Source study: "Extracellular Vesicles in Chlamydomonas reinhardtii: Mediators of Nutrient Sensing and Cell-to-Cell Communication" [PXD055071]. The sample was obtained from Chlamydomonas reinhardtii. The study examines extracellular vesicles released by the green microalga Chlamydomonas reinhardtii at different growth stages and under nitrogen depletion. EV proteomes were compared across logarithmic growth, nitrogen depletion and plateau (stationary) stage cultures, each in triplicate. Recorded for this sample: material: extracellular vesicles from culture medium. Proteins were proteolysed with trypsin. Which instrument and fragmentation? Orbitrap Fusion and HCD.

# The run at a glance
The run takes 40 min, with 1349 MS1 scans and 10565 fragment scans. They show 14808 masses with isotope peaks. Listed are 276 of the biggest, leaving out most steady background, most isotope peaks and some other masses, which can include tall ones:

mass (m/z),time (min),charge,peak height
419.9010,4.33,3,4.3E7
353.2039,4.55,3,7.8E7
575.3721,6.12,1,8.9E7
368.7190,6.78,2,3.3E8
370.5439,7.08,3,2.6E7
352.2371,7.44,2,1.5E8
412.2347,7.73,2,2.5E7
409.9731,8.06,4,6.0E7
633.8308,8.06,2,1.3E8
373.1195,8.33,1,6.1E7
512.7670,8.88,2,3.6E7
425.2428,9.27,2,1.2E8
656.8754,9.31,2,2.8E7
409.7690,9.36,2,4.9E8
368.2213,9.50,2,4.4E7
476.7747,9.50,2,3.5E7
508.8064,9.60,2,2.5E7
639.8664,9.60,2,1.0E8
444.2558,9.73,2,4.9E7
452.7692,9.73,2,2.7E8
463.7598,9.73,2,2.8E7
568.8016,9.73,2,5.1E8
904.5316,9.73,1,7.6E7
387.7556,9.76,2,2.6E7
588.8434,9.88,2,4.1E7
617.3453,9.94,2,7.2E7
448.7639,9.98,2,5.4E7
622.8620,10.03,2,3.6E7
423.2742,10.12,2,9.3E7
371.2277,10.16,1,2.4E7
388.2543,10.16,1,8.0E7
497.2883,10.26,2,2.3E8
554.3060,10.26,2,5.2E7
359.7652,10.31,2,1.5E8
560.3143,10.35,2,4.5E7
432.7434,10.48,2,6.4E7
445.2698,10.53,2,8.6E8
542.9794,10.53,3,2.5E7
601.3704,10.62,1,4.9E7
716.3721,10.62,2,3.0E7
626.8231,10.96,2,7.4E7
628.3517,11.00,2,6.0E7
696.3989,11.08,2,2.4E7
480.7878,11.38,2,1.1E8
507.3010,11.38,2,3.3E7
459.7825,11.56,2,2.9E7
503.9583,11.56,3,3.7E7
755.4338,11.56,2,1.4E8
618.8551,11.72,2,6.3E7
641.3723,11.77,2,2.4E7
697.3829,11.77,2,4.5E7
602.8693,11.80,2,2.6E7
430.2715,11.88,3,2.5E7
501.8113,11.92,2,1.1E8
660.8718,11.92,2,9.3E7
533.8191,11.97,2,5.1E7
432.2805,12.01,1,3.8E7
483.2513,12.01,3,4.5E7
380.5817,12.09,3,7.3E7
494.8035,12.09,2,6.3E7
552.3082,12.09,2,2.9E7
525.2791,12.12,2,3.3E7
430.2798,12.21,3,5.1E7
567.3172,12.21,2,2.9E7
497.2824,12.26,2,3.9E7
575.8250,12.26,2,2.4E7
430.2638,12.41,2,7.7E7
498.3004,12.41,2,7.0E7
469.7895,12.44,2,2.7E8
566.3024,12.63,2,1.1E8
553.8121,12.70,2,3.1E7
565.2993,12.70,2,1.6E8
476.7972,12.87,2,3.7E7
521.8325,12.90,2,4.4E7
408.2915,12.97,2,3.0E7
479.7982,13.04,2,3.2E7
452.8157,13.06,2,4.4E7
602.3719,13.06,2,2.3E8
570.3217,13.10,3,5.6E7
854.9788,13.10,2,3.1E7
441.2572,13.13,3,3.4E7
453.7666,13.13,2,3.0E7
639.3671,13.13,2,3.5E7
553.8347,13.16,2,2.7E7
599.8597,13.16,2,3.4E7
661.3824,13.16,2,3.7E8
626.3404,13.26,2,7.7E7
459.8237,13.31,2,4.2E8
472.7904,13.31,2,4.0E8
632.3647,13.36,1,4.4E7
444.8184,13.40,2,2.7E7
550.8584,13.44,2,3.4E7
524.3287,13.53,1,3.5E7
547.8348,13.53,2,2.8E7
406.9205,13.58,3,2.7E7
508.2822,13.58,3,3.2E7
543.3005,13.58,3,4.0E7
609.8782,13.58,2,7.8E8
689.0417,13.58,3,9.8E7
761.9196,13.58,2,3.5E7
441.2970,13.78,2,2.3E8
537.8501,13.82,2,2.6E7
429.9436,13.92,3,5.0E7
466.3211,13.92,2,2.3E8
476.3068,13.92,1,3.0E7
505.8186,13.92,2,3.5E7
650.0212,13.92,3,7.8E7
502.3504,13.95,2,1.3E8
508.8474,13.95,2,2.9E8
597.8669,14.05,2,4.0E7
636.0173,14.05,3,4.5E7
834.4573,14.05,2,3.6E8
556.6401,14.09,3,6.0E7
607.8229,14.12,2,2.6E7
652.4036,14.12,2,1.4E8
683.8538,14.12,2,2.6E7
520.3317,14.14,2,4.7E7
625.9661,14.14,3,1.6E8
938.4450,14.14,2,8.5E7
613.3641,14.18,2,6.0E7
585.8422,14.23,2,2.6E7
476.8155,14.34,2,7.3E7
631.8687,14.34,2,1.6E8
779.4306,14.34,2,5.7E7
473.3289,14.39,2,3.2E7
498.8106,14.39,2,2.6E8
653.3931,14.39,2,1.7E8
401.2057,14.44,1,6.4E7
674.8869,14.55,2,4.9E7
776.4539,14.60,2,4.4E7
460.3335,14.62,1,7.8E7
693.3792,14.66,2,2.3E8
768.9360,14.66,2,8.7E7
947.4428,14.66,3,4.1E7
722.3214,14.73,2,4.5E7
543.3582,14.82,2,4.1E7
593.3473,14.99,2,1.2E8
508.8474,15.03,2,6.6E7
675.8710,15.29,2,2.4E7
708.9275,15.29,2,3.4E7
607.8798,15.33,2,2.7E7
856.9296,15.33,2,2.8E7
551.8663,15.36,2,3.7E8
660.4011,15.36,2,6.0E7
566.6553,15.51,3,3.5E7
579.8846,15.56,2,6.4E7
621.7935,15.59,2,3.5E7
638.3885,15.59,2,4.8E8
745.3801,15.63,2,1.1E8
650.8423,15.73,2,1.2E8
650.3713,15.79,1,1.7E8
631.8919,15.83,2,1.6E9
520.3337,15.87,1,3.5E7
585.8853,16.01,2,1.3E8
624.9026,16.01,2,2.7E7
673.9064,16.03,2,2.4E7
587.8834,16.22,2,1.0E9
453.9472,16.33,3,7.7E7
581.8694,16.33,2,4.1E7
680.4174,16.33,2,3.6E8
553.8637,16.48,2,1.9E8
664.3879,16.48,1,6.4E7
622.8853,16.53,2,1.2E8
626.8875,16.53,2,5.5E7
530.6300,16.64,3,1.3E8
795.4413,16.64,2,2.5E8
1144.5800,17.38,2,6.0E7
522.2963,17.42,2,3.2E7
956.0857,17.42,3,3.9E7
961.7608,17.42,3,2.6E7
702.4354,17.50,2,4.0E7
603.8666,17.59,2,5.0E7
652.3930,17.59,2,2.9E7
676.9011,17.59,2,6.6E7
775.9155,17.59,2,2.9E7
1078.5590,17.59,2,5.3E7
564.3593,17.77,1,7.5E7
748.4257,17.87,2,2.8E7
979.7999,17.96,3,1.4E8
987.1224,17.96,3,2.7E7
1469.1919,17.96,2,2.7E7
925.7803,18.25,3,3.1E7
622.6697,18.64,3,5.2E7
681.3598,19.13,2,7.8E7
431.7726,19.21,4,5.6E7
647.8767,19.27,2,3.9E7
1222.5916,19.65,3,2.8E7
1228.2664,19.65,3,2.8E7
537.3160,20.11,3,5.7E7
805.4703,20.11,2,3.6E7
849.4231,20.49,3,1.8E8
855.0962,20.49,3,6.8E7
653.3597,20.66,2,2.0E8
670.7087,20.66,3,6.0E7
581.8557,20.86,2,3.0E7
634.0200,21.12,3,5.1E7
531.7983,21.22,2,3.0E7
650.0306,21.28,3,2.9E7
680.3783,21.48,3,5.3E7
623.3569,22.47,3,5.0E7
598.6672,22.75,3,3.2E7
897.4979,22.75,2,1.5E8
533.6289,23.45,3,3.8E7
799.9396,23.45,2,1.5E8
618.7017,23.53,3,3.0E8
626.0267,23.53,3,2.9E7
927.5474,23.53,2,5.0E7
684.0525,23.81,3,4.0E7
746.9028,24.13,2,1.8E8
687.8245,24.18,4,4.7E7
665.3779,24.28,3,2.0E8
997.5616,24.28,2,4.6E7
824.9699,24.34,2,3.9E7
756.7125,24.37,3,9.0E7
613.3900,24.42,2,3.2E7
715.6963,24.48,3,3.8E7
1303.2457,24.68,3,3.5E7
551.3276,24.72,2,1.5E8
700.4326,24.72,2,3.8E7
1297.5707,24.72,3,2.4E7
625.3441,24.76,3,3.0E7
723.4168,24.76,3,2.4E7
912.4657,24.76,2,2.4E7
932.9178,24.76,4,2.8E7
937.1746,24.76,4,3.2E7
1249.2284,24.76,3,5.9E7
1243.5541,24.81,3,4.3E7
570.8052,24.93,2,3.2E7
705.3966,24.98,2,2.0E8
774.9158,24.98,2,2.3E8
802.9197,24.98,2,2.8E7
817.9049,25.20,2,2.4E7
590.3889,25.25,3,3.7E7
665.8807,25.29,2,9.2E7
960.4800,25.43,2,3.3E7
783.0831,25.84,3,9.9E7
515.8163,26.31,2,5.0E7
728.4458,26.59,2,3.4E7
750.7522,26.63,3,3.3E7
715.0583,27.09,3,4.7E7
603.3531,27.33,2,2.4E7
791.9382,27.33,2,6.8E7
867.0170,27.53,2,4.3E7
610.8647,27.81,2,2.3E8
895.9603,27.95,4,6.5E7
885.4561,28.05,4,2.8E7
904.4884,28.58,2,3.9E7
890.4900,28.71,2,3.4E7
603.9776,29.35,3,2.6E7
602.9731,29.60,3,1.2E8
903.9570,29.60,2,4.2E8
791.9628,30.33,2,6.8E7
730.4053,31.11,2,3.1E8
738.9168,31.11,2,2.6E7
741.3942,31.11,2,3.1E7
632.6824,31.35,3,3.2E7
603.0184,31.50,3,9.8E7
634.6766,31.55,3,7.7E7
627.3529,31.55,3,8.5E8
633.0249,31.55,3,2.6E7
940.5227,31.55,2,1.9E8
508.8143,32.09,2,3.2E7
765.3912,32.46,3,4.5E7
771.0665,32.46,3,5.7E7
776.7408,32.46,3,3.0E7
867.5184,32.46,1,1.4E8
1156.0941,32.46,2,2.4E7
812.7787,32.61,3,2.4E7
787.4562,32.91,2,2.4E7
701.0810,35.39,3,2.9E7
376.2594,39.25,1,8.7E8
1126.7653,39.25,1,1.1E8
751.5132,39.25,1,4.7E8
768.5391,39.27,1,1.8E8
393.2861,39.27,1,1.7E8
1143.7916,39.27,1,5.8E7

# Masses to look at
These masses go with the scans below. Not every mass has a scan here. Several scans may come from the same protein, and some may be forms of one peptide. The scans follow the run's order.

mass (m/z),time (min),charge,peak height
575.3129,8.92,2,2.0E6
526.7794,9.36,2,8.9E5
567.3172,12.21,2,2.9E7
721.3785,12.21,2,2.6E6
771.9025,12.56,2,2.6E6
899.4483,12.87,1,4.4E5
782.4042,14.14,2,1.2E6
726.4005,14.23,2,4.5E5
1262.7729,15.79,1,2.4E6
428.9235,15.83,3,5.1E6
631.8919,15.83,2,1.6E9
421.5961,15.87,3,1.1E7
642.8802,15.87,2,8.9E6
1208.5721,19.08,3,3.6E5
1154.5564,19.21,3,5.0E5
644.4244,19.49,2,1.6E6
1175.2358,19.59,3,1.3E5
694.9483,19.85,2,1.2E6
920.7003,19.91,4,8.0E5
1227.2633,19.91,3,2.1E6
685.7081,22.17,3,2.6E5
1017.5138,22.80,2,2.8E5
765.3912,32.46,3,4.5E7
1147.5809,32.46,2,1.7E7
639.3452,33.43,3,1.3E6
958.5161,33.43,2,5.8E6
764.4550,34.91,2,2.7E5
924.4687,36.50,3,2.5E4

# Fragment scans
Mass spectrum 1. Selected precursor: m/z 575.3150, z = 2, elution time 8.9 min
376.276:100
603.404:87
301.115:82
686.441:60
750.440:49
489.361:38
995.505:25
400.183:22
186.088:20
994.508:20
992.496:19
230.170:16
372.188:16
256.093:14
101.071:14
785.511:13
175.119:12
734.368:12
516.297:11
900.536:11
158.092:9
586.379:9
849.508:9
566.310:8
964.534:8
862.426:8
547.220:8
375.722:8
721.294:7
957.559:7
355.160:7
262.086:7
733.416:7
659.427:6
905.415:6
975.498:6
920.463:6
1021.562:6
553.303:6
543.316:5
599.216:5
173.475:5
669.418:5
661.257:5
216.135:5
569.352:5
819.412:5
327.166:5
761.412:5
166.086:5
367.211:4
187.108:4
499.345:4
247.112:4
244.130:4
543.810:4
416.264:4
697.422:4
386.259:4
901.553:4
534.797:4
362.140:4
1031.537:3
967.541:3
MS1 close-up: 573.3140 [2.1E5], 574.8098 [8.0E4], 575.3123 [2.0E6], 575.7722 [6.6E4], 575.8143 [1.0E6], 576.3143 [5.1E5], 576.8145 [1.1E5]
Ions assigned: 175.119 y1+, 416.264 y3+, 819.412 y6+, 516.297 b3+, 734.368 b4+, 862.426 b5+, 158.092 y1-NH3+, 566.310 precursor-H2O++, 101.071 imm(Q), 230.170 intact tag
Peptide call: (+229.16)-TGQW(+31.99)QLR, toss-up, 40% or another sequence or form, toss-up, 60%
Source protein: Uncharacterized protein (CHLRE_09g392867v5, A0A2K3DCH9), if the peptide is right

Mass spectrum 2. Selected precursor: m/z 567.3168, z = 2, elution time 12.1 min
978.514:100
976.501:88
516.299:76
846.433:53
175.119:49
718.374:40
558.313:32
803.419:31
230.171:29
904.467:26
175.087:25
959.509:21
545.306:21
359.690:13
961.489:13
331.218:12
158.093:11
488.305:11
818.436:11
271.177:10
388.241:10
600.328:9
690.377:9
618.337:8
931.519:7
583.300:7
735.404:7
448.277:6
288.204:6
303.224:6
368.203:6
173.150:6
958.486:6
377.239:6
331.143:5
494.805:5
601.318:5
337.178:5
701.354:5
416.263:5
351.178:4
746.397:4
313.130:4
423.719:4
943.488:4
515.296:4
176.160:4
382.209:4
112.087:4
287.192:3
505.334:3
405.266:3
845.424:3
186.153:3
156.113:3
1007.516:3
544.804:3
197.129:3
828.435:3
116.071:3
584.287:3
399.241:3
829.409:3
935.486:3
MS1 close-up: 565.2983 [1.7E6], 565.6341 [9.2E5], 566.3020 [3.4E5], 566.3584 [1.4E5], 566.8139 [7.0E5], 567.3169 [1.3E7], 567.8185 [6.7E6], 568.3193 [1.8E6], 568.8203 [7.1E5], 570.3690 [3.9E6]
Ions assigned: 175.119 y1+, 288.204 y2+, 416.263 y3+, 618.337 y4+, 746.397 y5+, 803.419 y6+, 331.218 b1+, 388.241 b2+, 516.299 b3+, 718.374 b4+, 846.433 b5+, 959.509 b6+, 158.093 y1-NH3+, 271.177 y2-NH3+, 399.241 y3-NH3+, 600.328 y4-H2O+, 701.354 b4-NH3+, 829.409 b5-NH3+, 303.224 a1+, 488.305 a3+, 690.377 a4+, 818.436 a5+, 931.519 a6+, 558.313 precursor-H2O++, 331.143 int. QW(+15.99), 112.087 imm(R-NH3), 230.171 intact tag
Peptide call: (+229.16)-TGQW(+15.99)QLR, very likely, 90%
Source protein: Uncharacterized protein (CHLRE_09g392867v5, A0A2K3DCH9)

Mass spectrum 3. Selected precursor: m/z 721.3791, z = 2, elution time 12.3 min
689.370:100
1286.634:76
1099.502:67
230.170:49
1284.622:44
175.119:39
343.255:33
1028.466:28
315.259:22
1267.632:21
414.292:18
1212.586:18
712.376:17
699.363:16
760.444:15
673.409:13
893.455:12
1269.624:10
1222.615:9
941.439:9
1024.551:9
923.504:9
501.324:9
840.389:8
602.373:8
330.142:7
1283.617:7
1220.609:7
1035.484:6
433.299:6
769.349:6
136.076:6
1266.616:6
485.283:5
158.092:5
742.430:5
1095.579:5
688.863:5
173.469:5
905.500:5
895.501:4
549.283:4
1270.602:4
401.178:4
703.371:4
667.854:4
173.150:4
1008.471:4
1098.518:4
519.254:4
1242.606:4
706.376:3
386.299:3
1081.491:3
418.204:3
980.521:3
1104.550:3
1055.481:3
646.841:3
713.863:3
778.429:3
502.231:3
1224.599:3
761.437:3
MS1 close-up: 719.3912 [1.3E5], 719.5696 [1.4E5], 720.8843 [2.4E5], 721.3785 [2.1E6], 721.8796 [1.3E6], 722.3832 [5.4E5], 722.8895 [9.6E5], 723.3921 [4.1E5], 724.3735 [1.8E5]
Ions assigned: 175.119 y1+, 418.204 y4+, 519.254 y5+, 769.349 y7+, 840.389 y8+, 941.439 y9+, 1028.466 y10+, 1099.502 y11+, 343.255 b1+, 414.292 b2+, 501.324 b3+, 602.373 b4+, 673.409 b5+, 760.444 b6+, 923.504 b7+, 1024.551 b8+, 1095.579 b9+, 1267.632 b11+, 158.092 y1-NH3+, 330.142 y3-NH3+, 401.178 y4-NH3+, 502.231 y5-NH3+, 1081.491 y11-H2O+, 742.430 b6-H2O+, 905.500 b7-H2O+, 315.259 a1+, 386.299 a2+, 712.376 precursor-H2O++, 136.076 imm(Y), 230.170 intact tag
Peptide call: (+229.16)-IASTASYTAGDR, near certain, 99%
Source protein: Uncharacterized protein (CHLRE_09g392867v5, A0A2K3DCH9)

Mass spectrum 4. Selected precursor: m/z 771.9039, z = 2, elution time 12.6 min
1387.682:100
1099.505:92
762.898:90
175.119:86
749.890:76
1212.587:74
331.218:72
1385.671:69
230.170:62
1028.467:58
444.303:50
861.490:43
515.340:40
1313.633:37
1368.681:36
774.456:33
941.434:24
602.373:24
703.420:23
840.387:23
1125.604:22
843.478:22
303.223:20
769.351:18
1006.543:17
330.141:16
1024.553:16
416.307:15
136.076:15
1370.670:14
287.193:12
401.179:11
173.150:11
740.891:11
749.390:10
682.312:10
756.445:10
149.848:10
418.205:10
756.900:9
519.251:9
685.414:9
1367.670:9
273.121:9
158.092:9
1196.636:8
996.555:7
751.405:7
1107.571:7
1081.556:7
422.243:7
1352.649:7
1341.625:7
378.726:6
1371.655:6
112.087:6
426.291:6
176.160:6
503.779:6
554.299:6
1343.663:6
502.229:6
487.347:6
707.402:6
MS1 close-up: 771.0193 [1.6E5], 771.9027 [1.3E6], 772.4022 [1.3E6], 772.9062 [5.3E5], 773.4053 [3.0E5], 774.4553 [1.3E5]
Against scan 3, this peptide measures about 101.05 Da heavier. Shared peaks include that scan's y1+, y4+, y5+, y7+, y8+, y9+, y10+ and y11+. Moved by the same mass: scan 3's b1+ to 444.303 (b2+ here), b2+ to 515.340 (b3+ here), b3+ to 602.373 (b4+ here), b4+ to 703.420 (b5+ here), b5+ to 774.456 (b6+ here).
Ions assigned: 175.119 y1+, 418.205 y4+, 519.251 y5+, 682.312 y6+, 769.351 y7+, 840.387 y8+, 941.434 y9+, 1028.467 y10+, 1099.505 y11+, 1212.587 y12+, 331.218 b1+, 444.303 b2+, 515.340 b3+, 602.373 b4+, 703.420 b5+, 774.456 b6+, 861.490 b7+, 1024.553 b8+, 1125.604 b9+, 1196.636 b10+, 1368.681 b12+, 158.092 y1-NH3+, 273.121 y2-NH3+, 330.141 y3-NH3+, 401.179 y4-NH3+, 502.229 y5-NH3+, 426.291 b2-H2O+, 685.414 b5-H2O+, 756.445 b6-H2O+, 843.478 b7-H2O+, 1006.543 b8-H2O+, 303.223 a1+, 416.307 a2+, 487.347 a3+, 996.555 a8+, 762.898 precursor-H2O++, 112.087 imm(R-NH3), 136.076 imm(Y), 230.170 intact tag
Peptide call: (+229.16)-TIASTASYTAGDR, near certain, 99%
Source protein: Uncharacterized protein (CHLRE_09g392867v5, A0A2K3DCH9)

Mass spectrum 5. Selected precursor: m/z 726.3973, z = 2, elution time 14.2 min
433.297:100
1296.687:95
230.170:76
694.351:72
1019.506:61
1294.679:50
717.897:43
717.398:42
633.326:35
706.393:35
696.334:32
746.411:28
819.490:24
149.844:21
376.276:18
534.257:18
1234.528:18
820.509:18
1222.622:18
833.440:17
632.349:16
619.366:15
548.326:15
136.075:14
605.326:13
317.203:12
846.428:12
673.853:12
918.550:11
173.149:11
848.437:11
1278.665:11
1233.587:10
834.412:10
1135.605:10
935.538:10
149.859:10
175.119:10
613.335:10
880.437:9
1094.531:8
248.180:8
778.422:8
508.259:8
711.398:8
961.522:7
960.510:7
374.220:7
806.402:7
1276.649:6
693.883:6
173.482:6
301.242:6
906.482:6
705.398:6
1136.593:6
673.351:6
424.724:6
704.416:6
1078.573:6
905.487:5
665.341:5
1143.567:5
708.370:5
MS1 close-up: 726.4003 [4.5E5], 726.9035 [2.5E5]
Ions assigned: 376.276 y1+, 433.297 y2+, 548.326 y3+, 619.366 y4+, 706.393 y5+, 819.490 y6+, 918.550 y7+, 1078.573 y8+, 1135.605 y9+, 317.203 b1+, 374.220 b2+, 534.257 b3+, 633.326 b4+, 746.411 b5+, 833.440 b6+, 1019.506 b8+, 605.326 a4+, 717.398 precursor-H2O++, 717.897 precursor-NH3++, 230.170 intact tag
Peptide call: (+229.16)-SGC(+57.02)VLSADGK(+229.16), near certain, 99%
Source protein: Uncharacterized protein (CHLRE_09g392867v5, A0A2K3DCH9)

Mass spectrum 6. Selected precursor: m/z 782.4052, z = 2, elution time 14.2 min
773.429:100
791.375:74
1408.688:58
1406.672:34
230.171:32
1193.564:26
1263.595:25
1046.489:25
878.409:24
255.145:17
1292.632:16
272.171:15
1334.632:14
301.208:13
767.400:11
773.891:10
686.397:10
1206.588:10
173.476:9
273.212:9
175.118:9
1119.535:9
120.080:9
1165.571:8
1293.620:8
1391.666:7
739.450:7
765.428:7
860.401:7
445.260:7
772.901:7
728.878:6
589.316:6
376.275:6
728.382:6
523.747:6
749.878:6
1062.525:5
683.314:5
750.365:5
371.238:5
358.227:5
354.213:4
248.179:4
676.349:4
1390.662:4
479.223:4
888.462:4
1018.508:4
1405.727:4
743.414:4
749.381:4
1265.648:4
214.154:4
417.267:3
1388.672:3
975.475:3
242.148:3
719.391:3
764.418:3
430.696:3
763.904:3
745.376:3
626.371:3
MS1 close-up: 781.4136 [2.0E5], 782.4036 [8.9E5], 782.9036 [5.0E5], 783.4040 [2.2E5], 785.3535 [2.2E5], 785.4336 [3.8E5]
Ions assigned: 175.118 y1+, 272.171 y2+, 371.238 y3+, 686.397 y6+, 773.429 y7+, 888.462 y8+, 1062.525 y10+, 1119.535 y11+, 1206.588 y12+, 1263.595 y13+, 301.208 b1+, 358.227 b2+, 445.260 b3+, 589.316 b5+, 676.349 b6+, 791.375 b7+, 878.409 b8+, 975.475 b9+, 1046.489 b10+, 1193.564 b11+, 1292.632 b12+, 255.145 y2-NH3+, 354.213 y3-NH3+, 860.401 b8-H2O+, 273.212 a1+, 417.267 a3+, 1165.571 a11+, 773.891 precursor-NH3++, 120.080 imm(F), 230.171 intact tag
Peptide call: (+229.16)-AGSGSSDSPAFVPR, near certain, 99%
Source protein: Uncharacterized protein (CHLRE_09g392867v5, A0A2K3DCH9)

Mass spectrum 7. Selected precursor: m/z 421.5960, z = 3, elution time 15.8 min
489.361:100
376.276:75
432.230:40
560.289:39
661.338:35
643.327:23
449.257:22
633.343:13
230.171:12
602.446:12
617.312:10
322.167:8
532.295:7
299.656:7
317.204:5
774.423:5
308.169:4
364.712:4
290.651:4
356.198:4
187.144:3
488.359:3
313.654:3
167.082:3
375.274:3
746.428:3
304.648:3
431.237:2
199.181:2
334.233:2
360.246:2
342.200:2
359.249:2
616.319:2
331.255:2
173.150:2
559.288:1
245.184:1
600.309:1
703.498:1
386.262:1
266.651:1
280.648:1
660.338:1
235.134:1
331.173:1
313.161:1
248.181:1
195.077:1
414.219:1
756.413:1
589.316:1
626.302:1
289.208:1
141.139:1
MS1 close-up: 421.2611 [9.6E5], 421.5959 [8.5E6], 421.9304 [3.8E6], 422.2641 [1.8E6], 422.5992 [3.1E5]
Ions assigned: 376.276 y1+, 489.361 y2+, 245.184 y2++, 602.446 y3+, 703.498 y4+, 317.204 b1+, 432.230 b2+, 560.289 b3+, 661.338 b4+, 774.423 b5+, 359.249 y1-NH3+, 414.219 b2-H2O+, 643.327 b4-H2O+, 756.413 b5-H2O+, 289.208 a1+, 532.295 a3+, 633.343 a4+, 746.428 a5+, 230.171 intact tag
Peptide call: (+229.16)-SDQTLLK(+229.16), near certain, 99%
Source protein: Uncharacterized protein (CHLRE_09g392867v5, A0A2K3DCH9)

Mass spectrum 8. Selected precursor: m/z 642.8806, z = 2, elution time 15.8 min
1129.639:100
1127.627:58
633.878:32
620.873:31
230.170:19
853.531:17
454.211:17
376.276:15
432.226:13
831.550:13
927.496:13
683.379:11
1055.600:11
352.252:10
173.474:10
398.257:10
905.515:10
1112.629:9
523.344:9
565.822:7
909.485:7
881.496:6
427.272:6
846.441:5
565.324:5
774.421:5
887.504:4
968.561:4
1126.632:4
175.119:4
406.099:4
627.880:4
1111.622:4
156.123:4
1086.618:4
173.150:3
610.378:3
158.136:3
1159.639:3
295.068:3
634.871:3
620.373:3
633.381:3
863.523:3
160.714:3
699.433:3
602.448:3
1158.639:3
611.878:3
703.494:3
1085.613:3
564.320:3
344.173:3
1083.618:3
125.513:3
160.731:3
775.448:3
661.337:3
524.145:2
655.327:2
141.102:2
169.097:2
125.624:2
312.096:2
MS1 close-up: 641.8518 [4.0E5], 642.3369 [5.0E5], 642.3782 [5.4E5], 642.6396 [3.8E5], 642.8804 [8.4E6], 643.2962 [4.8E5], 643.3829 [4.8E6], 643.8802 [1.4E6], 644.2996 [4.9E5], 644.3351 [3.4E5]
Against scan 7, the neutral mass is about 21.98 Da heavier. The peaks in common include scan 7's y1+, y3+ and y4+. Moved by the same mass: scan 7's b2+ to 454.211.
Ions assigned: 376.276 y1+, 602.448 y3+, 703.494 y4+, 352.252 y4++, 831.550 y5+, 968.561 y6+, 454.211 b2+, 909.485 b6+, 881.496 a6+, 633.878 precursor-H2O++, 230.170 intact tag
Peptide call: (+229.16)-SDQTLLK(+229.16) with a sodium ion in place of a proton (+21.982 Da) (unlocalised), very likely, 90%
Source protein: Uncharacterized protein (CHLRE_09g392867v5, A0A2K3DCH9)

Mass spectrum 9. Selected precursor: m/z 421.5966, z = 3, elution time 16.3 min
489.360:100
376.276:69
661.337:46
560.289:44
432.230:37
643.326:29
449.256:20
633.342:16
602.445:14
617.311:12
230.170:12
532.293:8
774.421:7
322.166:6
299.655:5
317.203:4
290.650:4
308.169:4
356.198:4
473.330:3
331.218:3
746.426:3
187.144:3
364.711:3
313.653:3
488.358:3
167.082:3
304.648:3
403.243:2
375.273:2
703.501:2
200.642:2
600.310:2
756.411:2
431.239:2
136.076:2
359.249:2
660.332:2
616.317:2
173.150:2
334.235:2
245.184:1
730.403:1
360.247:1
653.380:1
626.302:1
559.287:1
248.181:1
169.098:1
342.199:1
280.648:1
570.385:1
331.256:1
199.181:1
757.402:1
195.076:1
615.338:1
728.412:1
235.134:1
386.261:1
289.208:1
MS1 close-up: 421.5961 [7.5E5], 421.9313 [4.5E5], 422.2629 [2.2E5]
Same precursor as scan 7. Shared peaks include scan 7's b2+, b3+, b4+, b5+, y1+, y2+, y2++ and y3+.
Ions assigned: 376.276 y1+, 489.360 y2+, 245.184 y2++, 602.445 y3+, 317.203 b1+, 432.230 b2+, 560.289 b3+, 661.337 b4+, 774.421 b5+, 359.249 y1-NH3+, 643.326 b4-H2O+, 756.411 b5-H2O+, 289.208 a1+, 532.293 a3+, 633.342 a4+, 746.426 a5+, 230.170 intact tag
Peptide call: (+229.16)-SDQTLLK(+229.16), near certain, 99%
Source protein: Uncharacterized protein (CHLRE_09g392867v5, A0A2K3DCH9)

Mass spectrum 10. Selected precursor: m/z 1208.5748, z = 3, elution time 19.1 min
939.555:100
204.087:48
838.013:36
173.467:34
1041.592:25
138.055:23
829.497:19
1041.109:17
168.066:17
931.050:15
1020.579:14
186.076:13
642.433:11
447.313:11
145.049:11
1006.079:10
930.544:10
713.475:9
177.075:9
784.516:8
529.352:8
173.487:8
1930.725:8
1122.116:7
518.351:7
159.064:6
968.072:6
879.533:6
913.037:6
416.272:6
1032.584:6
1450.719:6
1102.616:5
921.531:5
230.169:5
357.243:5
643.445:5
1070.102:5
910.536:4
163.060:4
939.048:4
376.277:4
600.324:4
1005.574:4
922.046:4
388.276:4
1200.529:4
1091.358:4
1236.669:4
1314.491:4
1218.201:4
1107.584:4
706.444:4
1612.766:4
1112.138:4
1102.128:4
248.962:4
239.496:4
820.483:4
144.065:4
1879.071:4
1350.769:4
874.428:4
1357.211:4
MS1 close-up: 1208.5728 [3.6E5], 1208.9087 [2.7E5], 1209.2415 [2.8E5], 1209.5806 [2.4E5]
Ions assigned: 376.277 y1+, 447.313 y2+, 518.351 y3+, 706.444 y5+, 820.483 y6+, 416.272 b2+, 529.352 b3+, 642.433 b4+, 713.475 b5+, 784.516 b6+, 388.276 a2+, 138.055 HexNAc fragment oxonium, 144.065 HexNAc fragment oxonium, 168.066 HexNAc-2H2O oxonium, 186.076 HexNAc-H2O oxonium, 204.087 HexNAc oxonium, 838.013 Y0++, 939.555 Y1++, 1041.109 Y2++, 1122.116 Y3++, 230.169 intact tag
Peptide call: (+229.16)-SVIIAAAN(+1946.69)STAAK(+229.16) as its M+2 isotope, very likely, 90%
Source protein: Uncharacterized protein (CHLRE_09g392867v5, A0A2K3DCH9)

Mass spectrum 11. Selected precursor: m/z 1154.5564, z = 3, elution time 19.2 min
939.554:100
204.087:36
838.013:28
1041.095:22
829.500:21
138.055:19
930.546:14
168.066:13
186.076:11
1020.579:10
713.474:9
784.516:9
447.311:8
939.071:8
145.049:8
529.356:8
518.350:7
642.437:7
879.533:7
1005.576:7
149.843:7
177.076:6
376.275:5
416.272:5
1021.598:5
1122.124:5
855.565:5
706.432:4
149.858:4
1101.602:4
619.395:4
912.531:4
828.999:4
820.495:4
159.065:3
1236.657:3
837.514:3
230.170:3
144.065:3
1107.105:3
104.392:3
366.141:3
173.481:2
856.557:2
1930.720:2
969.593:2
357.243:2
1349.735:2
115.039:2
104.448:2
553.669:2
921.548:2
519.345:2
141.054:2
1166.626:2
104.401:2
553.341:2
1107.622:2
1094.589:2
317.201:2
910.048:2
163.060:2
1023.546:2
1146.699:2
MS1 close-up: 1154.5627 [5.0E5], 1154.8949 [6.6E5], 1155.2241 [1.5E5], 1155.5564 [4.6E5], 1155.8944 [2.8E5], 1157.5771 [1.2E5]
Ions assigned: 376.275 y1+, 447.311 y2+, 518.350 y3+, 619.395 y4+, 706.432 y5+, 317.201 b1+, 416.272 b2+, 529.356 b3+, 642.437 b4+, 713.474 b5+, 784.516 b6+, 855.565 b7+, 969.593 b8+, 138.055 HexNAc fragment oxonium, 144.065 HexNAc fragment oxonium, 168.066 HexNAc-2H2O oxonium, 186.076 HexNAc-H2O oxonium, 204.087 HexNAc oxonium, 366.141 HexHexNAc oxonium, 838.013 Y0++, 939.554 Y1++, 1041.095 Y2++, 1122.124 Y3++, 230.170 intact tag
Peptide call: (+229.16)-SVIIAAAN(+1784.63)STAAK(+229.16) as its M+2 isotope, very likely, 90%
Source protein: Uncharacterized protein (CHLRE_09g392867v5, A0A2K3DCH9)

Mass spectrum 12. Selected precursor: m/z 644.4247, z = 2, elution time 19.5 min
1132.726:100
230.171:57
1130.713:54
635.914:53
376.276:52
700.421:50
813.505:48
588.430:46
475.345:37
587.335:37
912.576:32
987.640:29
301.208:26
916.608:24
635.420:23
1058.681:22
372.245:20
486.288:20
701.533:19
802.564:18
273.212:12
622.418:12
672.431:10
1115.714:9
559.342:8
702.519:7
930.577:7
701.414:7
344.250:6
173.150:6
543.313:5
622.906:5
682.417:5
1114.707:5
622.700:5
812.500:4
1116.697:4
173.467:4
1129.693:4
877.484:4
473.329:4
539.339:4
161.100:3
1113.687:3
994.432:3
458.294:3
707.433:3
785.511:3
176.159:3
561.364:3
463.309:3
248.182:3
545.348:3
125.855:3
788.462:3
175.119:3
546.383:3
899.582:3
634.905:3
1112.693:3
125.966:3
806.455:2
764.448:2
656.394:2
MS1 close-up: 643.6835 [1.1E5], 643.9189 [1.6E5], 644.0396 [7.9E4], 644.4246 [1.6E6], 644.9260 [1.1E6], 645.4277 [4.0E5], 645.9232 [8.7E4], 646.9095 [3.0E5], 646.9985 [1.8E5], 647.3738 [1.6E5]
Ions assigned: 376.276 y1+, 475.345 y2+, 588.430 y3+, 802.564 y5+, 916.608 y6+, 987.640 y7+, 301.208 b1+, 372.245 b2+, 486.288 b3+, 587.335 b4+, 700.421 b5+, 813.505 b6+, 912.576 b7+, 899.582 y6-NH3+, 682.417 b5-H2O+, 273.212 a1+, 344.250 a2+, 458.294 a3+, 559.342 a4+, 672.431 a5+, 785.511 a6+, 635.420 precursor-H2O++, 635.914 precursor-NH3++, 230.171 intact tag
Peptide call: (+229.16)-AANTIIVK(+229.16), near certain, 99%
Source protein: Uncharacterized protein (CHLRE_09g392867v5, A0A2K3DCH9)

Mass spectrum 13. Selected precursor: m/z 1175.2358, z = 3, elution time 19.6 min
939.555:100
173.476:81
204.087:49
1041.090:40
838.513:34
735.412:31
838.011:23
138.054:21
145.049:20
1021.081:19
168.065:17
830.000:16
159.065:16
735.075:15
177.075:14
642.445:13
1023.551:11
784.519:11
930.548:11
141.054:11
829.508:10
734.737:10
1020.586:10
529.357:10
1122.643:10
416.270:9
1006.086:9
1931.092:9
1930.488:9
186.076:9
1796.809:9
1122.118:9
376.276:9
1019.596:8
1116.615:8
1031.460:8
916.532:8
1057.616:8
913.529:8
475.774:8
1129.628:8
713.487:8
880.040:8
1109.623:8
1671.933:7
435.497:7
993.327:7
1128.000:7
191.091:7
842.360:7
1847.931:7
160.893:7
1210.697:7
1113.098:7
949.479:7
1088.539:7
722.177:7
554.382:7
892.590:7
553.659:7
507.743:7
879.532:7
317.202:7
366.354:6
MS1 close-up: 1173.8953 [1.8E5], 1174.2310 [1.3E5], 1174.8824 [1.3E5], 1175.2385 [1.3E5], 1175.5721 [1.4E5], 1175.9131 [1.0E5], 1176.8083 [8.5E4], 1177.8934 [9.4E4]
Ions assigned: 376.276 y1+, 317.202 b1+, 416.270 b2+, 529.357 b3+, 642.445 b4+, 713.487 b5+, 784.519 b6+, 1129.628 y10-NH3+, 1210.697 b11-H2O+, 138.054 HexNAc fragment oxonium, 168.065 HexNAc-2H2O oxonium, 186.076 HexNAc-H2O oxonium, 204.087 HexNAc oxonium, 838.011 Y0++, 939.555 Y1++, 1041.090 Y2++, 1122.118 Y3++, 838.513 Y0++ 13C
Peptide call: (+229.16)-SVIIAAANSTAAK(+229.16) carrying about 1849 Da of N-glycan of unsettled composition, very likely, 90%
Source protein: Uncharacterized protein (CHLRE_09g392867v5, A0A2K3DCH9)

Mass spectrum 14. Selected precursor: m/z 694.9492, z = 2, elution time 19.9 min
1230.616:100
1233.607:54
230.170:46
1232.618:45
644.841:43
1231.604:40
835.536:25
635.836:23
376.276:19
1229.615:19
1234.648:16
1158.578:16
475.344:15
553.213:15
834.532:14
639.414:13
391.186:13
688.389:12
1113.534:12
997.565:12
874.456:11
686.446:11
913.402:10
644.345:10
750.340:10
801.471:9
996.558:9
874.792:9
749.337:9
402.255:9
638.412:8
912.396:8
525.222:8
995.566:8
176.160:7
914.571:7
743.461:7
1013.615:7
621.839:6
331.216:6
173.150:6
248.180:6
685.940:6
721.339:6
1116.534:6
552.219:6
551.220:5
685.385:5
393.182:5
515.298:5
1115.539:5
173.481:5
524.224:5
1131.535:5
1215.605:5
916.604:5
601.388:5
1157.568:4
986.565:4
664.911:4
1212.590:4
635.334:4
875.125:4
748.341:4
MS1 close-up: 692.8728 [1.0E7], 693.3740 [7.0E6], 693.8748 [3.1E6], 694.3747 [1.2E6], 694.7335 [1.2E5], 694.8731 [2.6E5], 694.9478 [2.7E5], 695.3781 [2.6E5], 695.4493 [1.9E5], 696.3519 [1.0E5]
Against scan 12, this peptide measures about 101.05 Da heavier. Recurring here: that scan's y1+, y2+ and y6+. Moved by the same mass: that scan's b1+ to 402.255 (b2+ here), b4+ to 688.389 (b5+ here), b5+ to 801.471 (b6+ here), b7+ to 1013.615 (b8+ here).
Ions assigned: 376.276 y1+, 475.344 y2+, 916.604 y6+, 331.216 b1+, 402.255 b2+, 688.389 b5+, 801.471 b6+, 1013.615 b8+, 685.940 precursor-H2O++, 686.446 precursor-NH3++, 230.170 intact tag
Peptide call: (+229.16)-TAANTIIVK(+229.16), very likely, 90%
Source protein: Uncharacterized protein (CHLRE_09g392867v5, A0A2K3DCH9)

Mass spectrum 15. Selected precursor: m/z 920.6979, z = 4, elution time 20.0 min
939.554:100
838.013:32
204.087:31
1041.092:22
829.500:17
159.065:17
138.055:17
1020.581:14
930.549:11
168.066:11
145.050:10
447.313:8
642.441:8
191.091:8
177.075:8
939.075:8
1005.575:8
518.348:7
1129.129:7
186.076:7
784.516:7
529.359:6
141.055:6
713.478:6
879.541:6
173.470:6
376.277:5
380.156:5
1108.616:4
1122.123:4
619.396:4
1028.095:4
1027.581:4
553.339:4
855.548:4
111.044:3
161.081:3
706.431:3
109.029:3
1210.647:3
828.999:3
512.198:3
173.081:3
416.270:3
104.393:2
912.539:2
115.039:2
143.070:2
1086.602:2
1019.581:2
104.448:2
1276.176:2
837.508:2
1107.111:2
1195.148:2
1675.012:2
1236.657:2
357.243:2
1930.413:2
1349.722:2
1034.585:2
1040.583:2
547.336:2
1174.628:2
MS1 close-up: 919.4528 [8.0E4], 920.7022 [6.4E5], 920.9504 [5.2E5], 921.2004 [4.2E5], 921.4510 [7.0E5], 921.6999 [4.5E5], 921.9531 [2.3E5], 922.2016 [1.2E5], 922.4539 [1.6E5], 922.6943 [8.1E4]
Ions assigned: 376.277 y1+, 447.313 y2+, 518.348 y3+, 619.396 y4+, 706.431 y5+, 416.270 b2+, 529.359 b3+, 642.441 b4+, 713.478 b5+, 784.516 b6+, 855.548 b7+, 138.055 HexNAc fragment oxonium, 168.066 HexNAc-2H2O oxonium, 186.076 HexNAc-H2O oxonium, 204.087 HexNAc oxonium, 512.198 HexHexNAcFuc oxonium, 838.013 Y0++, 939.554 Y1++, 1041.092 Y2++, 1122.123 Y3++, 1675.012 Y0+
Peptide call: (+229.16)-SVIIAAANSTAAK(+229.16) plus an N-glycan near 2003 Da; its composition is open, taking the precursor as the M+2 isotope peak, very likely, 90%
Source protein: Uncharacterized protein (CHLRE_09g392867v5, A0A2K3DCH9)

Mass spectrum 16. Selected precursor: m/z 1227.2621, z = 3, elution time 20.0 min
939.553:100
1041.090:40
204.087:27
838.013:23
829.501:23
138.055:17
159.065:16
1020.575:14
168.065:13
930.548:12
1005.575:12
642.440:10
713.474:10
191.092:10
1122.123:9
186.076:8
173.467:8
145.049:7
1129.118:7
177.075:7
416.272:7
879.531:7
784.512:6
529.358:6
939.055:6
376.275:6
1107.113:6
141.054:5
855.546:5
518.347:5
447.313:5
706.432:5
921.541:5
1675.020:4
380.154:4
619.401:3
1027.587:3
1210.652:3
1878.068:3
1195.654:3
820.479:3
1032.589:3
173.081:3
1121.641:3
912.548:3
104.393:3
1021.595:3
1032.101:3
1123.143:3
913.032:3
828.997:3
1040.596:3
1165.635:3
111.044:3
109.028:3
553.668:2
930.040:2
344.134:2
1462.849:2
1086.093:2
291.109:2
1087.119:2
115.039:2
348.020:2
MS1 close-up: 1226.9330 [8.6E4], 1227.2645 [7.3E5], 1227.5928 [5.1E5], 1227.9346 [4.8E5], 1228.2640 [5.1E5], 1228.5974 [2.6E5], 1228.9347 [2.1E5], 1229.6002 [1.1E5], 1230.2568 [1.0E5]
Ions assigned: 376.275 y1+, 447.313 y2+, 518.347 y3+, 619.401 y4+, 706.432 y5+, 820.479 y6+, 416.272 b2+, 529.358 b3+, 642.440 b4+, 713.474 b5+, 784.512 b6+, 855.546 b7+, 138.055 HexNAc fragment oxonium, 168.065 HexNAc-2H2O oxonium, 186.076 HexNAc-H2O oxonium, 204.087 HexNAc oxonium, 838.013 Y0++, 939.553 Y1++, 1041.090 Y2++, 1122.123 Y3++, 1675.020 Y0+, 1878.068 Y1+
Peptide call: (+229.16)-SVIIAAANSTAAK(+229.16) carrying about 2003 Da of N-glycan of unsettled composition, taking the precursor as the M+2 isotope peak, very likely, 90%
Source protein: Uncharacterized protein (CHLRE_09g392867v5, A0A2K3DCH9)

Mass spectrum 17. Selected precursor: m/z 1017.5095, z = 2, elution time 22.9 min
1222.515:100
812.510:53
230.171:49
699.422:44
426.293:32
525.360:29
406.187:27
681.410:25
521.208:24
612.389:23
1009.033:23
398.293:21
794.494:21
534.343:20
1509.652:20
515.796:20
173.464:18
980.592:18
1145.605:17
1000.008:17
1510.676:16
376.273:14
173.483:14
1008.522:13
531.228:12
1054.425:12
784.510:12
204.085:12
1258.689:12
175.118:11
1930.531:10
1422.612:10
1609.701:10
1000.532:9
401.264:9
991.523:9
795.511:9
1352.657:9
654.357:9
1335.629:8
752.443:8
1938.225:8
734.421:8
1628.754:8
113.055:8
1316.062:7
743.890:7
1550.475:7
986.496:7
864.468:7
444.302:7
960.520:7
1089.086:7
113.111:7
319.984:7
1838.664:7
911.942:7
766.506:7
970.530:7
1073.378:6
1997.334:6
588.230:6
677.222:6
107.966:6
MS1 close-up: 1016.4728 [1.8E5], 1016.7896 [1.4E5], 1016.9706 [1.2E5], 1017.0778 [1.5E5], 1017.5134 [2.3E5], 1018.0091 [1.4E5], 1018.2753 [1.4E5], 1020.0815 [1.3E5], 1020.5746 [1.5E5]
Ions assigned: 175.118 y1+, 406.187 y3+, 521.208 y4+, 1054.425 y9+, 1222.515 y11+, 1422.612 y13+, 1509.652 y14+, 426.293 b2+, 525.360 b3+, 612.389 b4+, 699.422 b5+, 812.510 b6+, 980.592 b8+, 681.410 b5-H2O+, 794.494 b6-H2O+, 398.293 a2+, 784.510 a6+, 1008.522 precursor-H2O++, 230.171 intact tag, 1009.033 precursor-H2O++ 13C
Peptide call: (+229.16)-PVVSSIPAPYSADDC(+57.02)AR, near certain, 99%
Source protein: Uncharacterized protein (CHLRE_09g392867v5, A0A2K3DCH9)

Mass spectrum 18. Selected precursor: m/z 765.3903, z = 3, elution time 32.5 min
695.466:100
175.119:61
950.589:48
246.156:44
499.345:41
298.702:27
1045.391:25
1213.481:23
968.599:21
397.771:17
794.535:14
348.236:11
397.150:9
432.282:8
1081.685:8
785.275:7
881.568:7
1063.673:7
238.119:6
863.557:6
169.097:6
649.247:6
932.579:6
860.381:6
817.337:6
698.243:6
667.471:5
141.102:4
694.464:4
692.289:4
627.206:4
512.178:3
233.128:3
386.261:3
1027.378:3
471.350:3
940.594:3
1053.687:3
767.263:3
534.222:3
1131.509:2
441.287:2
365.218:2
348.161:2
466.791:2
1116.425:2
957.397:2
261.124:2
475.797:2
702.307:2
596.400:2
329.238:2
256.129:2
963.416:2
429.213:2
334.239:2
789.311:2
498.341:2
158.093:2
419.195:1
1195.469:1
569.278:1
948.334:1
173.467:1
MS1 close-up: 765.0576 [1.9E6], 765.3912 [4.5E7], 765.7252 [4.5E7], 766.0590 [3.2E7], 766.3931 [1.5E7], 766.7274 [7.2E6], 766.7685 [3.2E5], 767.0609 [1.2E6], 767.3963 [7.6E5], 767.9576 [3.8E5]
Ions assigned: 175.119 y1+, 246.156 y2+, 397.150 y3+, 512.178 y4+, 627.206 y5+, 698.243 y6+, 785.275 y7+, 948.334 y8+, 1045.391 y9+, 1116.425 y10+, 1213.481 y11+, 329.238 b1+, 386.261 b2+, 499.345 b3+, 596.400 b4+, 695.466 b5+, 794.535 b6+, 881.568 b7+, 968.599 b8+, 1081.685 b9+, 158.093 y1-NH3+, 767.263 y7-H2O+, 1027.378 y9-H2O+, 1195.469 y11-H2O+, 863.557 b7-H2O+, 950.589 b8-H2O+, 1063.673 b9-H2O+, 471.350 a3+, 667.471 a5+, 1053.687 a9+, 141.102 int. PA-CO, 169.097 int. PA, 233.128 int. PY-CO, 261.124 int. PY, 419.195 int. APYS, 429.213 int. PAPY, 534.222 int. PYSAD, 649.247 int. PYSADD
Peptide call: (+229.16)-VGLPVVSSIPAPYSADDC(+47.98)AR, very likely, 90%
Source protein: Uncharacterized protein (CHLRE_09g392867v5, A0A2K3DCH9)

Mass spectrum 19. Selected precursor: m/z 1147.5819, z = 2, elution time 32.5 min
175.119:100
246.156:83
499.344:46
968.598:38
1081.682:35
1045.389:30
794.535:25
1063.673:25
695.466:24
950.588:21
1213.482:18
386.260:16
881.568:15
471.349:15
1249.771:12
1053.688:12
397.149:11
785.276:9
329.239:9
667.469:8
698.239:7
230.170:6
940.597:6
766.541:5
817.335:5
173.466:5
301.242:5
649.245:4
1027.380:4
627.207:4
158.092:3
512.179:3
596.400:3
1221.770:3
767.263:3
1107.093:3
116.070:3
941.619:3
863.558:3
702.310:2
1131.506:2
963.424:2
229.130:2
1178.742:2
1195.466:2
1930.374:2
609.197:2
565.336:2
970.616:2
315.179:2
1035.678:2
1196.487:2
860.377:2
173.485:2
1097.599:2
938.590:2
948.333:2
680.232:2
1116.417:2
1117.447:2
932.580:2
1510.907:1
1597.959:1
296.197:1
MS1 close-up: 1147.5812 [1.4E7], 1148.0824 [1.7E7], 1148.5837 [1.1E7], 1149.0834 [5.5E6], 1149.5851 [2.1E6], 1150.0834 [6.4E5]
The same neutral mass as scan 18, in a different charge state and at about the same time. Shared peaks include scan 18's y4+, y5+, y6+, y7+, y8+, y9+, y10+ and y11+.
Ions assigned: 175.119 y1+, 246.156 y2+, 397.149 y3+, 512.179 y4+, 627.207 y5+, 698.239 y6+, 785.276 y7+, 948.333 y8+, 1045.389 y9+, 1116.417 y10+, 1213.482 y11+, 329.239 b1+, 386.260 b2+, 499.344 b3+, 596.400 b4+, 695.466 b5+, 794.535 b6+, 881.568 b7+, 968.598 b8+, 1081.682 b9+, 1178.742 b10+, 1249.771 b11+, 158.092 y1-NH3+, 229.130 y2-NH3+, 609.197 y5-H2O+, 680.232 y6-H2O+, 767.263 y7-H2O+, 1027.380 y9-H2O+, 1195.466 y11-H2O+, 863.558 b7-H2O+, 950.588 b8-H2O+, 1063.673 b9-H2O+, 301.242 a1+, 471.349 a3+, 667.469 a5+, 766.541 a6+, 940.597 a8+, 1053.688 a9+, 1221.770 a11+, 296.197 int. PVV, 649.245 int. PYSADD, 230.170 intact tag
Peptide call: (+229.16)-VGLPVVSSIPAPYSADDC(+47.98)AR, very likely, 90%
Source protein: Uncharacterized protein (CHLRE_09g392867v5, A0A2K3DCH9)

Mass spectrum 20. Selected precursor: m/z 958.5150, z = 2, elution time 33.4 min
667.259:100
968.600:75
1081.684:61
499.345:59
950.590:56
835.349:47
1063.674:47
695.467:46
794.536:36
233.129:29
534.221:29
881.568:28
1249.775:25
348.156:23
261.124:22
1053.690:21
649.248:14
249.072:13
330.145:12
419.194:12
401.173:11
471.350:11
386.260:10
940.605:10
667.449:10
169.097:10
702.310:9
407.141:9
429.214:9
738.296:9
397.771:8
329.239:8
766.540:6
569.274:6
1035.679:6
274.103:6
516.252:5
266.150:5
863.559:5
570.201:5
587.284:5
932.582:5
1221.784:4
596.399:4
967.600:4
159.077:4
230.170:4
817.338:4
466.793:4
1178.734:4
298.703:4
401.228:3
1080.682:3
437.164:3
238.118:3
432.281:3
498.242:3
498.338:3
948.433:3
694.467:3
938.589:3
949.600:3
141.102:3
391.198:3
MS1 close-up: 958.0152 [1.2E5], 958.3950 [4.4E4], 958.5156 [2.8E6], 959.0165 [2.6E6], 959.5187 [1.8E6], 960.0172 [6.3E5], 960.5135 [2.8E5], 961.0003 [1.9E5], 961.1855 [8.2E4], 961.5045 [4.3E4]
Relative to scan 18, the neutral mass is about 378.13 Da lighter. The peaks in common include that scan's b2+, b3+, b4+, b5+, b6+, b7+, b8+ and b9+. Shifted by that mass: that scan's y5+ to 249.072 (y2+ here), y7+ to 407.141 (y4+ here), y8+ to 570.201 (y5+ here), y9+ to 667.259 (y6+ here), y10+ to 738.296 (y7+ here).
Ions assigned: 249.072 y2+, 407.141 y4+, 570.201 y5+, 667.259 y6+, 738.296 y7+, 835.349 y8+, 948.433 y9+, 329.239 b1+, 386.260 b2+, 499.345 b3+, 596.399 b4+, 695.467 b5+, 794.536 b6+, 881.568 b7+, 968.600 b8+, 1081.684 b9+, 1178.734 b10+, 1249.775 b11+, 649.248 y6-H2O+, 817.338 y8-H2O+, 863.559 b7-H2O+, 950.590 b8-H2O+, 1063.674 b9-H2O+, 471.350 a3+, 766.540 a6+, 940.605 a8+, 1053.690 a9+, 1221.784 a11+, 141.102 int. PA-CO, 159.077 int. SA, 169.097 int. PA, 233.129 int. PY-CO, 261.124 int. PY, 266.150 int. PAP, 274.103 int. SAD, 330.145 int. PYS-H2O, 348.156 int. PYS, 419.194 int. APYS, 429.214 int. PAPY, 437.164 int. YSAD, 534.221 int. PYSAD, 587.284 int. PAPYSA, 230.170 intact tag
Peptide call: (+229.16)-VGLPVVSSIPAPYSADD, near certain, 99%
Source protein: Uncharacterized protein (CHLRE_09g392867v5, A0A2K3DCH9)

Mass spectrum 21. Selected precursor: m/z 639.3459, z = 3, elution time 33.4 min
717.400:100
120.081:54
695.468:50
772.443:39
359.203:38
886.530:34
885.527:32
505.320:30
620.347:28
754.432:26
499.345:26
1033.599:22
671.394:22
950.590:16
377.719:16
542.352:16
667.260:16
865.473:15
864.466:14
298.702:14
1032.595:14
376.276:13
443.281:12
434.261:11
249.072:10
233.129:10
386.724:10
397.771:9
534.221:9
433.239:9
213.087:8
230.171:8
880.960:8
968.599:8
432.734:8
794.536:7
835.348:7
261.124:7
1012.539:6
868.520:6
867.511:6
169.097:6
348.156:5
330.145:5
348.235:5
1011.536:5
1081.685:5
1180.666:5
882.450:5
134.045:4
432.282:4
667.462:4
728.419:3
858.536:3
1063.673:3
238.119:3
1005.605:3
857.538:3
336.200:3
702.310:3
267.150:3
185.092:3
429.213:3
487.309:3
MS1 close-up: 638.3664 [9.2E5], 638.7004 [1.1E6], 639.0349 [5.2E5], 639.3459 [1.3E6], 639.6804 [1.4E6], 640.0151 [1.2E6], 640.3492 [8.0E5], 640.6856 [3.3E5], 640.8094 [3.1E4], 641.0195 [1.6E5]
The same neutral mass as scan 20, in a different charge state and at about the same time. Recurring here: scan 20's b3+, b5+, b6+, b8+, b9+, y2+, y6+ and y8+.
Ions assigned: 134.045 y1+, 249.072 y2+, 667.260 y6+, 835.348 y8+, 499.345 b3+, 695.468 b5+, 794.536 b6+, 968.599 b8+, 1081.685 b9+, 950.590 b8-H2O+, 1063.673 b9-H2O+, 230.171 intact tag
Peptide call: (+229.16)-VGLPVVSSIPAPYSADD, near certain, 99%
Source protein: Uncharacterized protein (CHLRE_09g392867v5, A0A2K3DCH9)

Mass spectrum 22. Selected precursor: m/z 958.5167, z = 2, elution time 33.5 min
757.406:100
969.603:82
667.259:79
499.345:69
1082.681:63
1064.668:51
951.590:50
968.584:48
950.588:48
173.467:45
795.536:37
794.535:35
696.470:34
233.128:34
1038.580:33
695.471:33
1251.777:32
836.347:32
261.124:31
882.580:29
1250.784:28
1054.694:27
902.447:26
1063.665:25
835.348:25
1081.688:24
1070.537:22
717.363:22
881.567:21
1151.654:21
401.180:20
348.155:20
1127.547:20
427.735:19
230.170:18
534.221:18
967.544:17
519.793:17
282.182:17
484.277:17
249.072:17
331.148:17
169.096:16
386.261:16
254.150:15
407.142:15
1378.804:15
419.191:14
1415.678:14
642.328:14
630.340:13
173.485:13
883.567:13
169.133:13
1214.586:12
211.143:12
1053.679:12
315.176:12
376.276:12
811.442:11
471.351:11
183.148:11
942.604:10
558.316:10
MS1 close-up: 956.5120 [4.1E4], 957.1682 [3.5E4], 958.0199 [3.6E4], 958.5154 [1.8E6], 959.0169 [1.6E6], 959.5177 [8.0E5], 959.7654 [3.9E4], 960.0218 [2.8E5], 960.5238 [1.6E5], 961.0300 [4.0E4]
Same neutral mass as scan 21, at another charge and at about the same time. Shared peaks include scan 21's b3+, b5+, b6+, b9+, y2+, y6+ and y8+.
Ions assigned: 249.072 y2+, 407.142 y4+, 667.259 y6+, 835.348 y8+, 386.261 b2+, 499.345 b3+, 695.471 b5+, 794.535 b6+, 881.567 b7+, 1081.688 b9+, 950.588 b8-H2O+, 1063.665 b9-H2O+, 471.351 a3+, 282.182 int. IPA, 348.155 int. PYS, 419.191 int. APYS, 534.221 int. PYSAD, 230.170 intact tag, 951.590 b8-H2O+ 13C
Peptide call: (+229.16)-VGLPVVSSIPAPYSADD, near certain, 99%
Source protein: Uncharacterized protein (CHLRE_09g392867v5, A0A2K3DCH9)

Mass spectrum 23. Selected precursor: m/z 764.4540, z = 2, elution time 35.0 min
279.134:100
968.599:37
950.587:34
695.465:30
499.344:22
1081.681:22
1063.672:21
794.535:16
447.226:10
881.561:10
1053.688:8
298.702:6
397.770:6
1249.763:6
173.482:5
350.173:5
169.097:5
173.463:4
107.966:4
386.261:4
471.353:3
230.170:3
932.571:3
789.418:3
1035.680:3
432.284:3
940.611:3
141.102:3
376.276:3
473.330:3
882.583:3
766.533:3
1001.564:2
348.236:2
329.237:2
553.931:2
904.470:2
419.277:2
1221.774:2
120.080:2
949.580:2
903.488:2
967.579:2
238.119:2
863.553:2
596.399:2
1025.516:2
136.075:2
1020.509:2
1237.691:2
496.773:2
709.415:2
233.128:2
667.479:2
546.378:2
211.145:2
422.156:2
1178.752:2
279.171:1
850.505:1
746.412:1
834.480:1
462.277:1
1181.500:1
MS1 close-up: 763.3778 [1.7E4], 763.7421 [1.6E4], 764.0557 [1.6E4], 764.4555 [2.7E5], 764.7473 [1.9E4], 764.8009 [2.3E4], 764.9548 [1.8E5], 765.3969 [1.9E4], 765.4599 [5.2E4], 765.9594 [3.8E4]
Against scan 20, the neutral mass is about 388.12 Da lighter. Recurring here: scan 20's b4+, b5+, b6+, b7+, b8+, b9+, b10+ and b11+. Shifted by that mass: that scan's y6+ to 279.134 (y2+ here), y7+ to 350.173 (y3+ here), y8+ to 447.226 (y4+ here).
Ions assigned: 279.134 y2+, 350.173 y3+, 447.226 y4+, 329.237 b1+, 386.261 b2+, 499.344 b3+, 596.399 b4+, 695.465 b5+, 794.535 b6+, 881.561 b7+, 968.599 b8+, 1081.681 b9+, 1178.752 b10+, 1249.763 b11+, 863.553 b7-H2O+, 950.587 b8-H2O+, 1063.672 b9-H2O+, 471.353 a3+, 1053.688 a9+, 1221.774 a11+, 141.102 int. PA-CO, 169.097 int. PA, 211.145 int. LP, 136.075 imm(Y), 230.170 intact tag
Peptide call: (+229.16)-VGLPVVSSIPAPY, near certain, 99%
Source protein: Uncharacterized protein (CHLRE_09g392867v5, A0A2K3DCH9)

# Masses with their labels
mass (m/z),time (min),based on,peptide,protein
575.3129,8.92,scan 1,(+229.16)-TGQW(+31.99)QLR (only a guess),"Uncharacterized protein (A0A2K3DCH9), if the peptide is right"
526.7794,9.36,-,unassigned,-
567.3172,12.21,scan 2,(+229.16)-TGQW(+15.99)QLR,Uncharacterized protein (A0A2K3DCH9)
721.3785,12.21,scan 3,(+229.16)-IASTASYTAGDR,Uncharacterized protein (A0A2K3DCH9)
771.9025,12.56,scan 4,(+229.16)-TIASTASYTAGDR,Uncharacterized protein (A0A2K3DCH9)
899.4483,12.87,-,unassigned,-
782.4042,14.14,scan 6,(+229.16)-AGSGSSDSPAFVPR,Uncharacterized protein (A0A2K3DCH9)
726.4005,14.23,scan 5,(+229.16)-SGC(+57.02)VLSADGK(+229.16),Uncharacterized protein (A0A2K3DCH9)
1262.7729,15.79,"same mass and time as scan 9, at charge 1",(+229.16)-SDQTLLK(+229.16),Uncharacterized protein (A0A2K3DCH9)
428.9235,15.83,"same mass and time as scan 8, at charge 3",(+229.16)-SDQTLLK(+229.16) with a sodium ion in place of a proton (+21.982 Da); the site is not settled,Uncharacterized protein (A0A2K3DCH9)
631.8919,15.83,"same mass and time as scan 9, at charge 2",(+229.16)-SDQTLLK(+229.16),Uncharacterized protein (A0A2K3DCH9)
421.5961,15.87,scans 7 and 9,(+229.16)-SDQTLLK(+229.16),Uncharacterized protein (A0A2K3DCH9)
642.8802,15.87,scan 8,(+229.16)-SDQTLLK(+229.16) with a sodium ion in place of a proton (+21.982 Da) (unlocalised),Uncharacterized protein (A0A2K3DCH9)
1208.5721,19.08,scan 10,(+229.16)-SVIIAAAN(+1946.69)STAAK(+229.16) as its M+2 isotope,Uncharacterized protein (A0A2K3DCH9)
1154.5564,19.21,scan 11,(+229.16)-SVIIAAAN(+1784.63)STAAK(+229.16) as its M+2 isotope,Uncharacterized protein (A0A2K3DCH9)
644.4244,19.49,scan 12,(+229.16)-AANTIIVK(+229.16),Uncharacterized protein (A0A2K3DCH9)
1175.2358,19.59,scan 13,"(+229.16)-SVIIAAANSTAAK(+229.16) with an N-glycan of about 1849 Da, composition not settled",Uncharacterized protein (A0A2K3DCH9)
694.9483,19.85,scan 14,(+229.16)-TAANTIIVK(+229.16),Uncharacterized protein (A0A2K3DCH9)
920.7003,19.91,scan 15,"(+229.16)-SVIIAAANSTAAK(+229.16) plus an N-glycan near 2003 Da; its composition is open, taking the precursor as the M+2 isotope peak",Uncharacterized protein (A0A2K3DCH9)
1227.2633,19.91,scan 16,"(+229.16)-SVIIAAANSTAAK(+229.16) plus an N-glycan near 2003 Da; its composition is open, taking the precursor as the M+2 isotope peak",Uncharacterized protein (A0A2K3DCH9)
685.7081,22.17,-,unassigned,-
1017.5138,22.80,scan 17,(+229.16)-PVVSSIPAPYSADDC(+57.02)AR,Uncharacterized protein (A0A2K3DCH9)
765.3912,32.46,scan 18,(+229.16)-VGLPVVSSIPAPYSADDC(+47.98)AR,Uncharacterized protein (A0A2K3DCH9)
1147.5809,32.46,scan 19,(+229.16)-VGLPVVSSIPAPYSADDC(+47.98)AR,Uncharacterized protein (A0A2K3DCH9)
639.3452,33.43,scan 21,(+229.16)-VGLPVVSSIPAPYSADD,Uncharacterized protein (A0A2K3DCH9)
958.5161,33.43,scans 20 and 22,(+229.16)-VGLPVVSSIPAPYSADD,Uncharacterized protein (A0A2K3DCH9)
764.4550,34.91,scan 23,(+229.16)-VGLPVVSSIPAPY,Uncharacterized protein (A0A2K3DCH9)
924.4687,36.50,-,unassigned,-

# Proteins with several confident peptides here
- Scans 2, 3, 4, 5, 6, 7, 8, 9, 10, 11, 12, 13, 14, 15, 16, 17, 18, 19, 20, 21, 22 and 23: 13 peptides of Uncharacterized protein (CHLRE_09g392867v5, A0A2K3DCH9). These scans cover residues 312-344, 347-356, 376-382, 575-587, 704-717, 734-742 and 804-810 of its 4389 residues. Scan 1 may belong here too.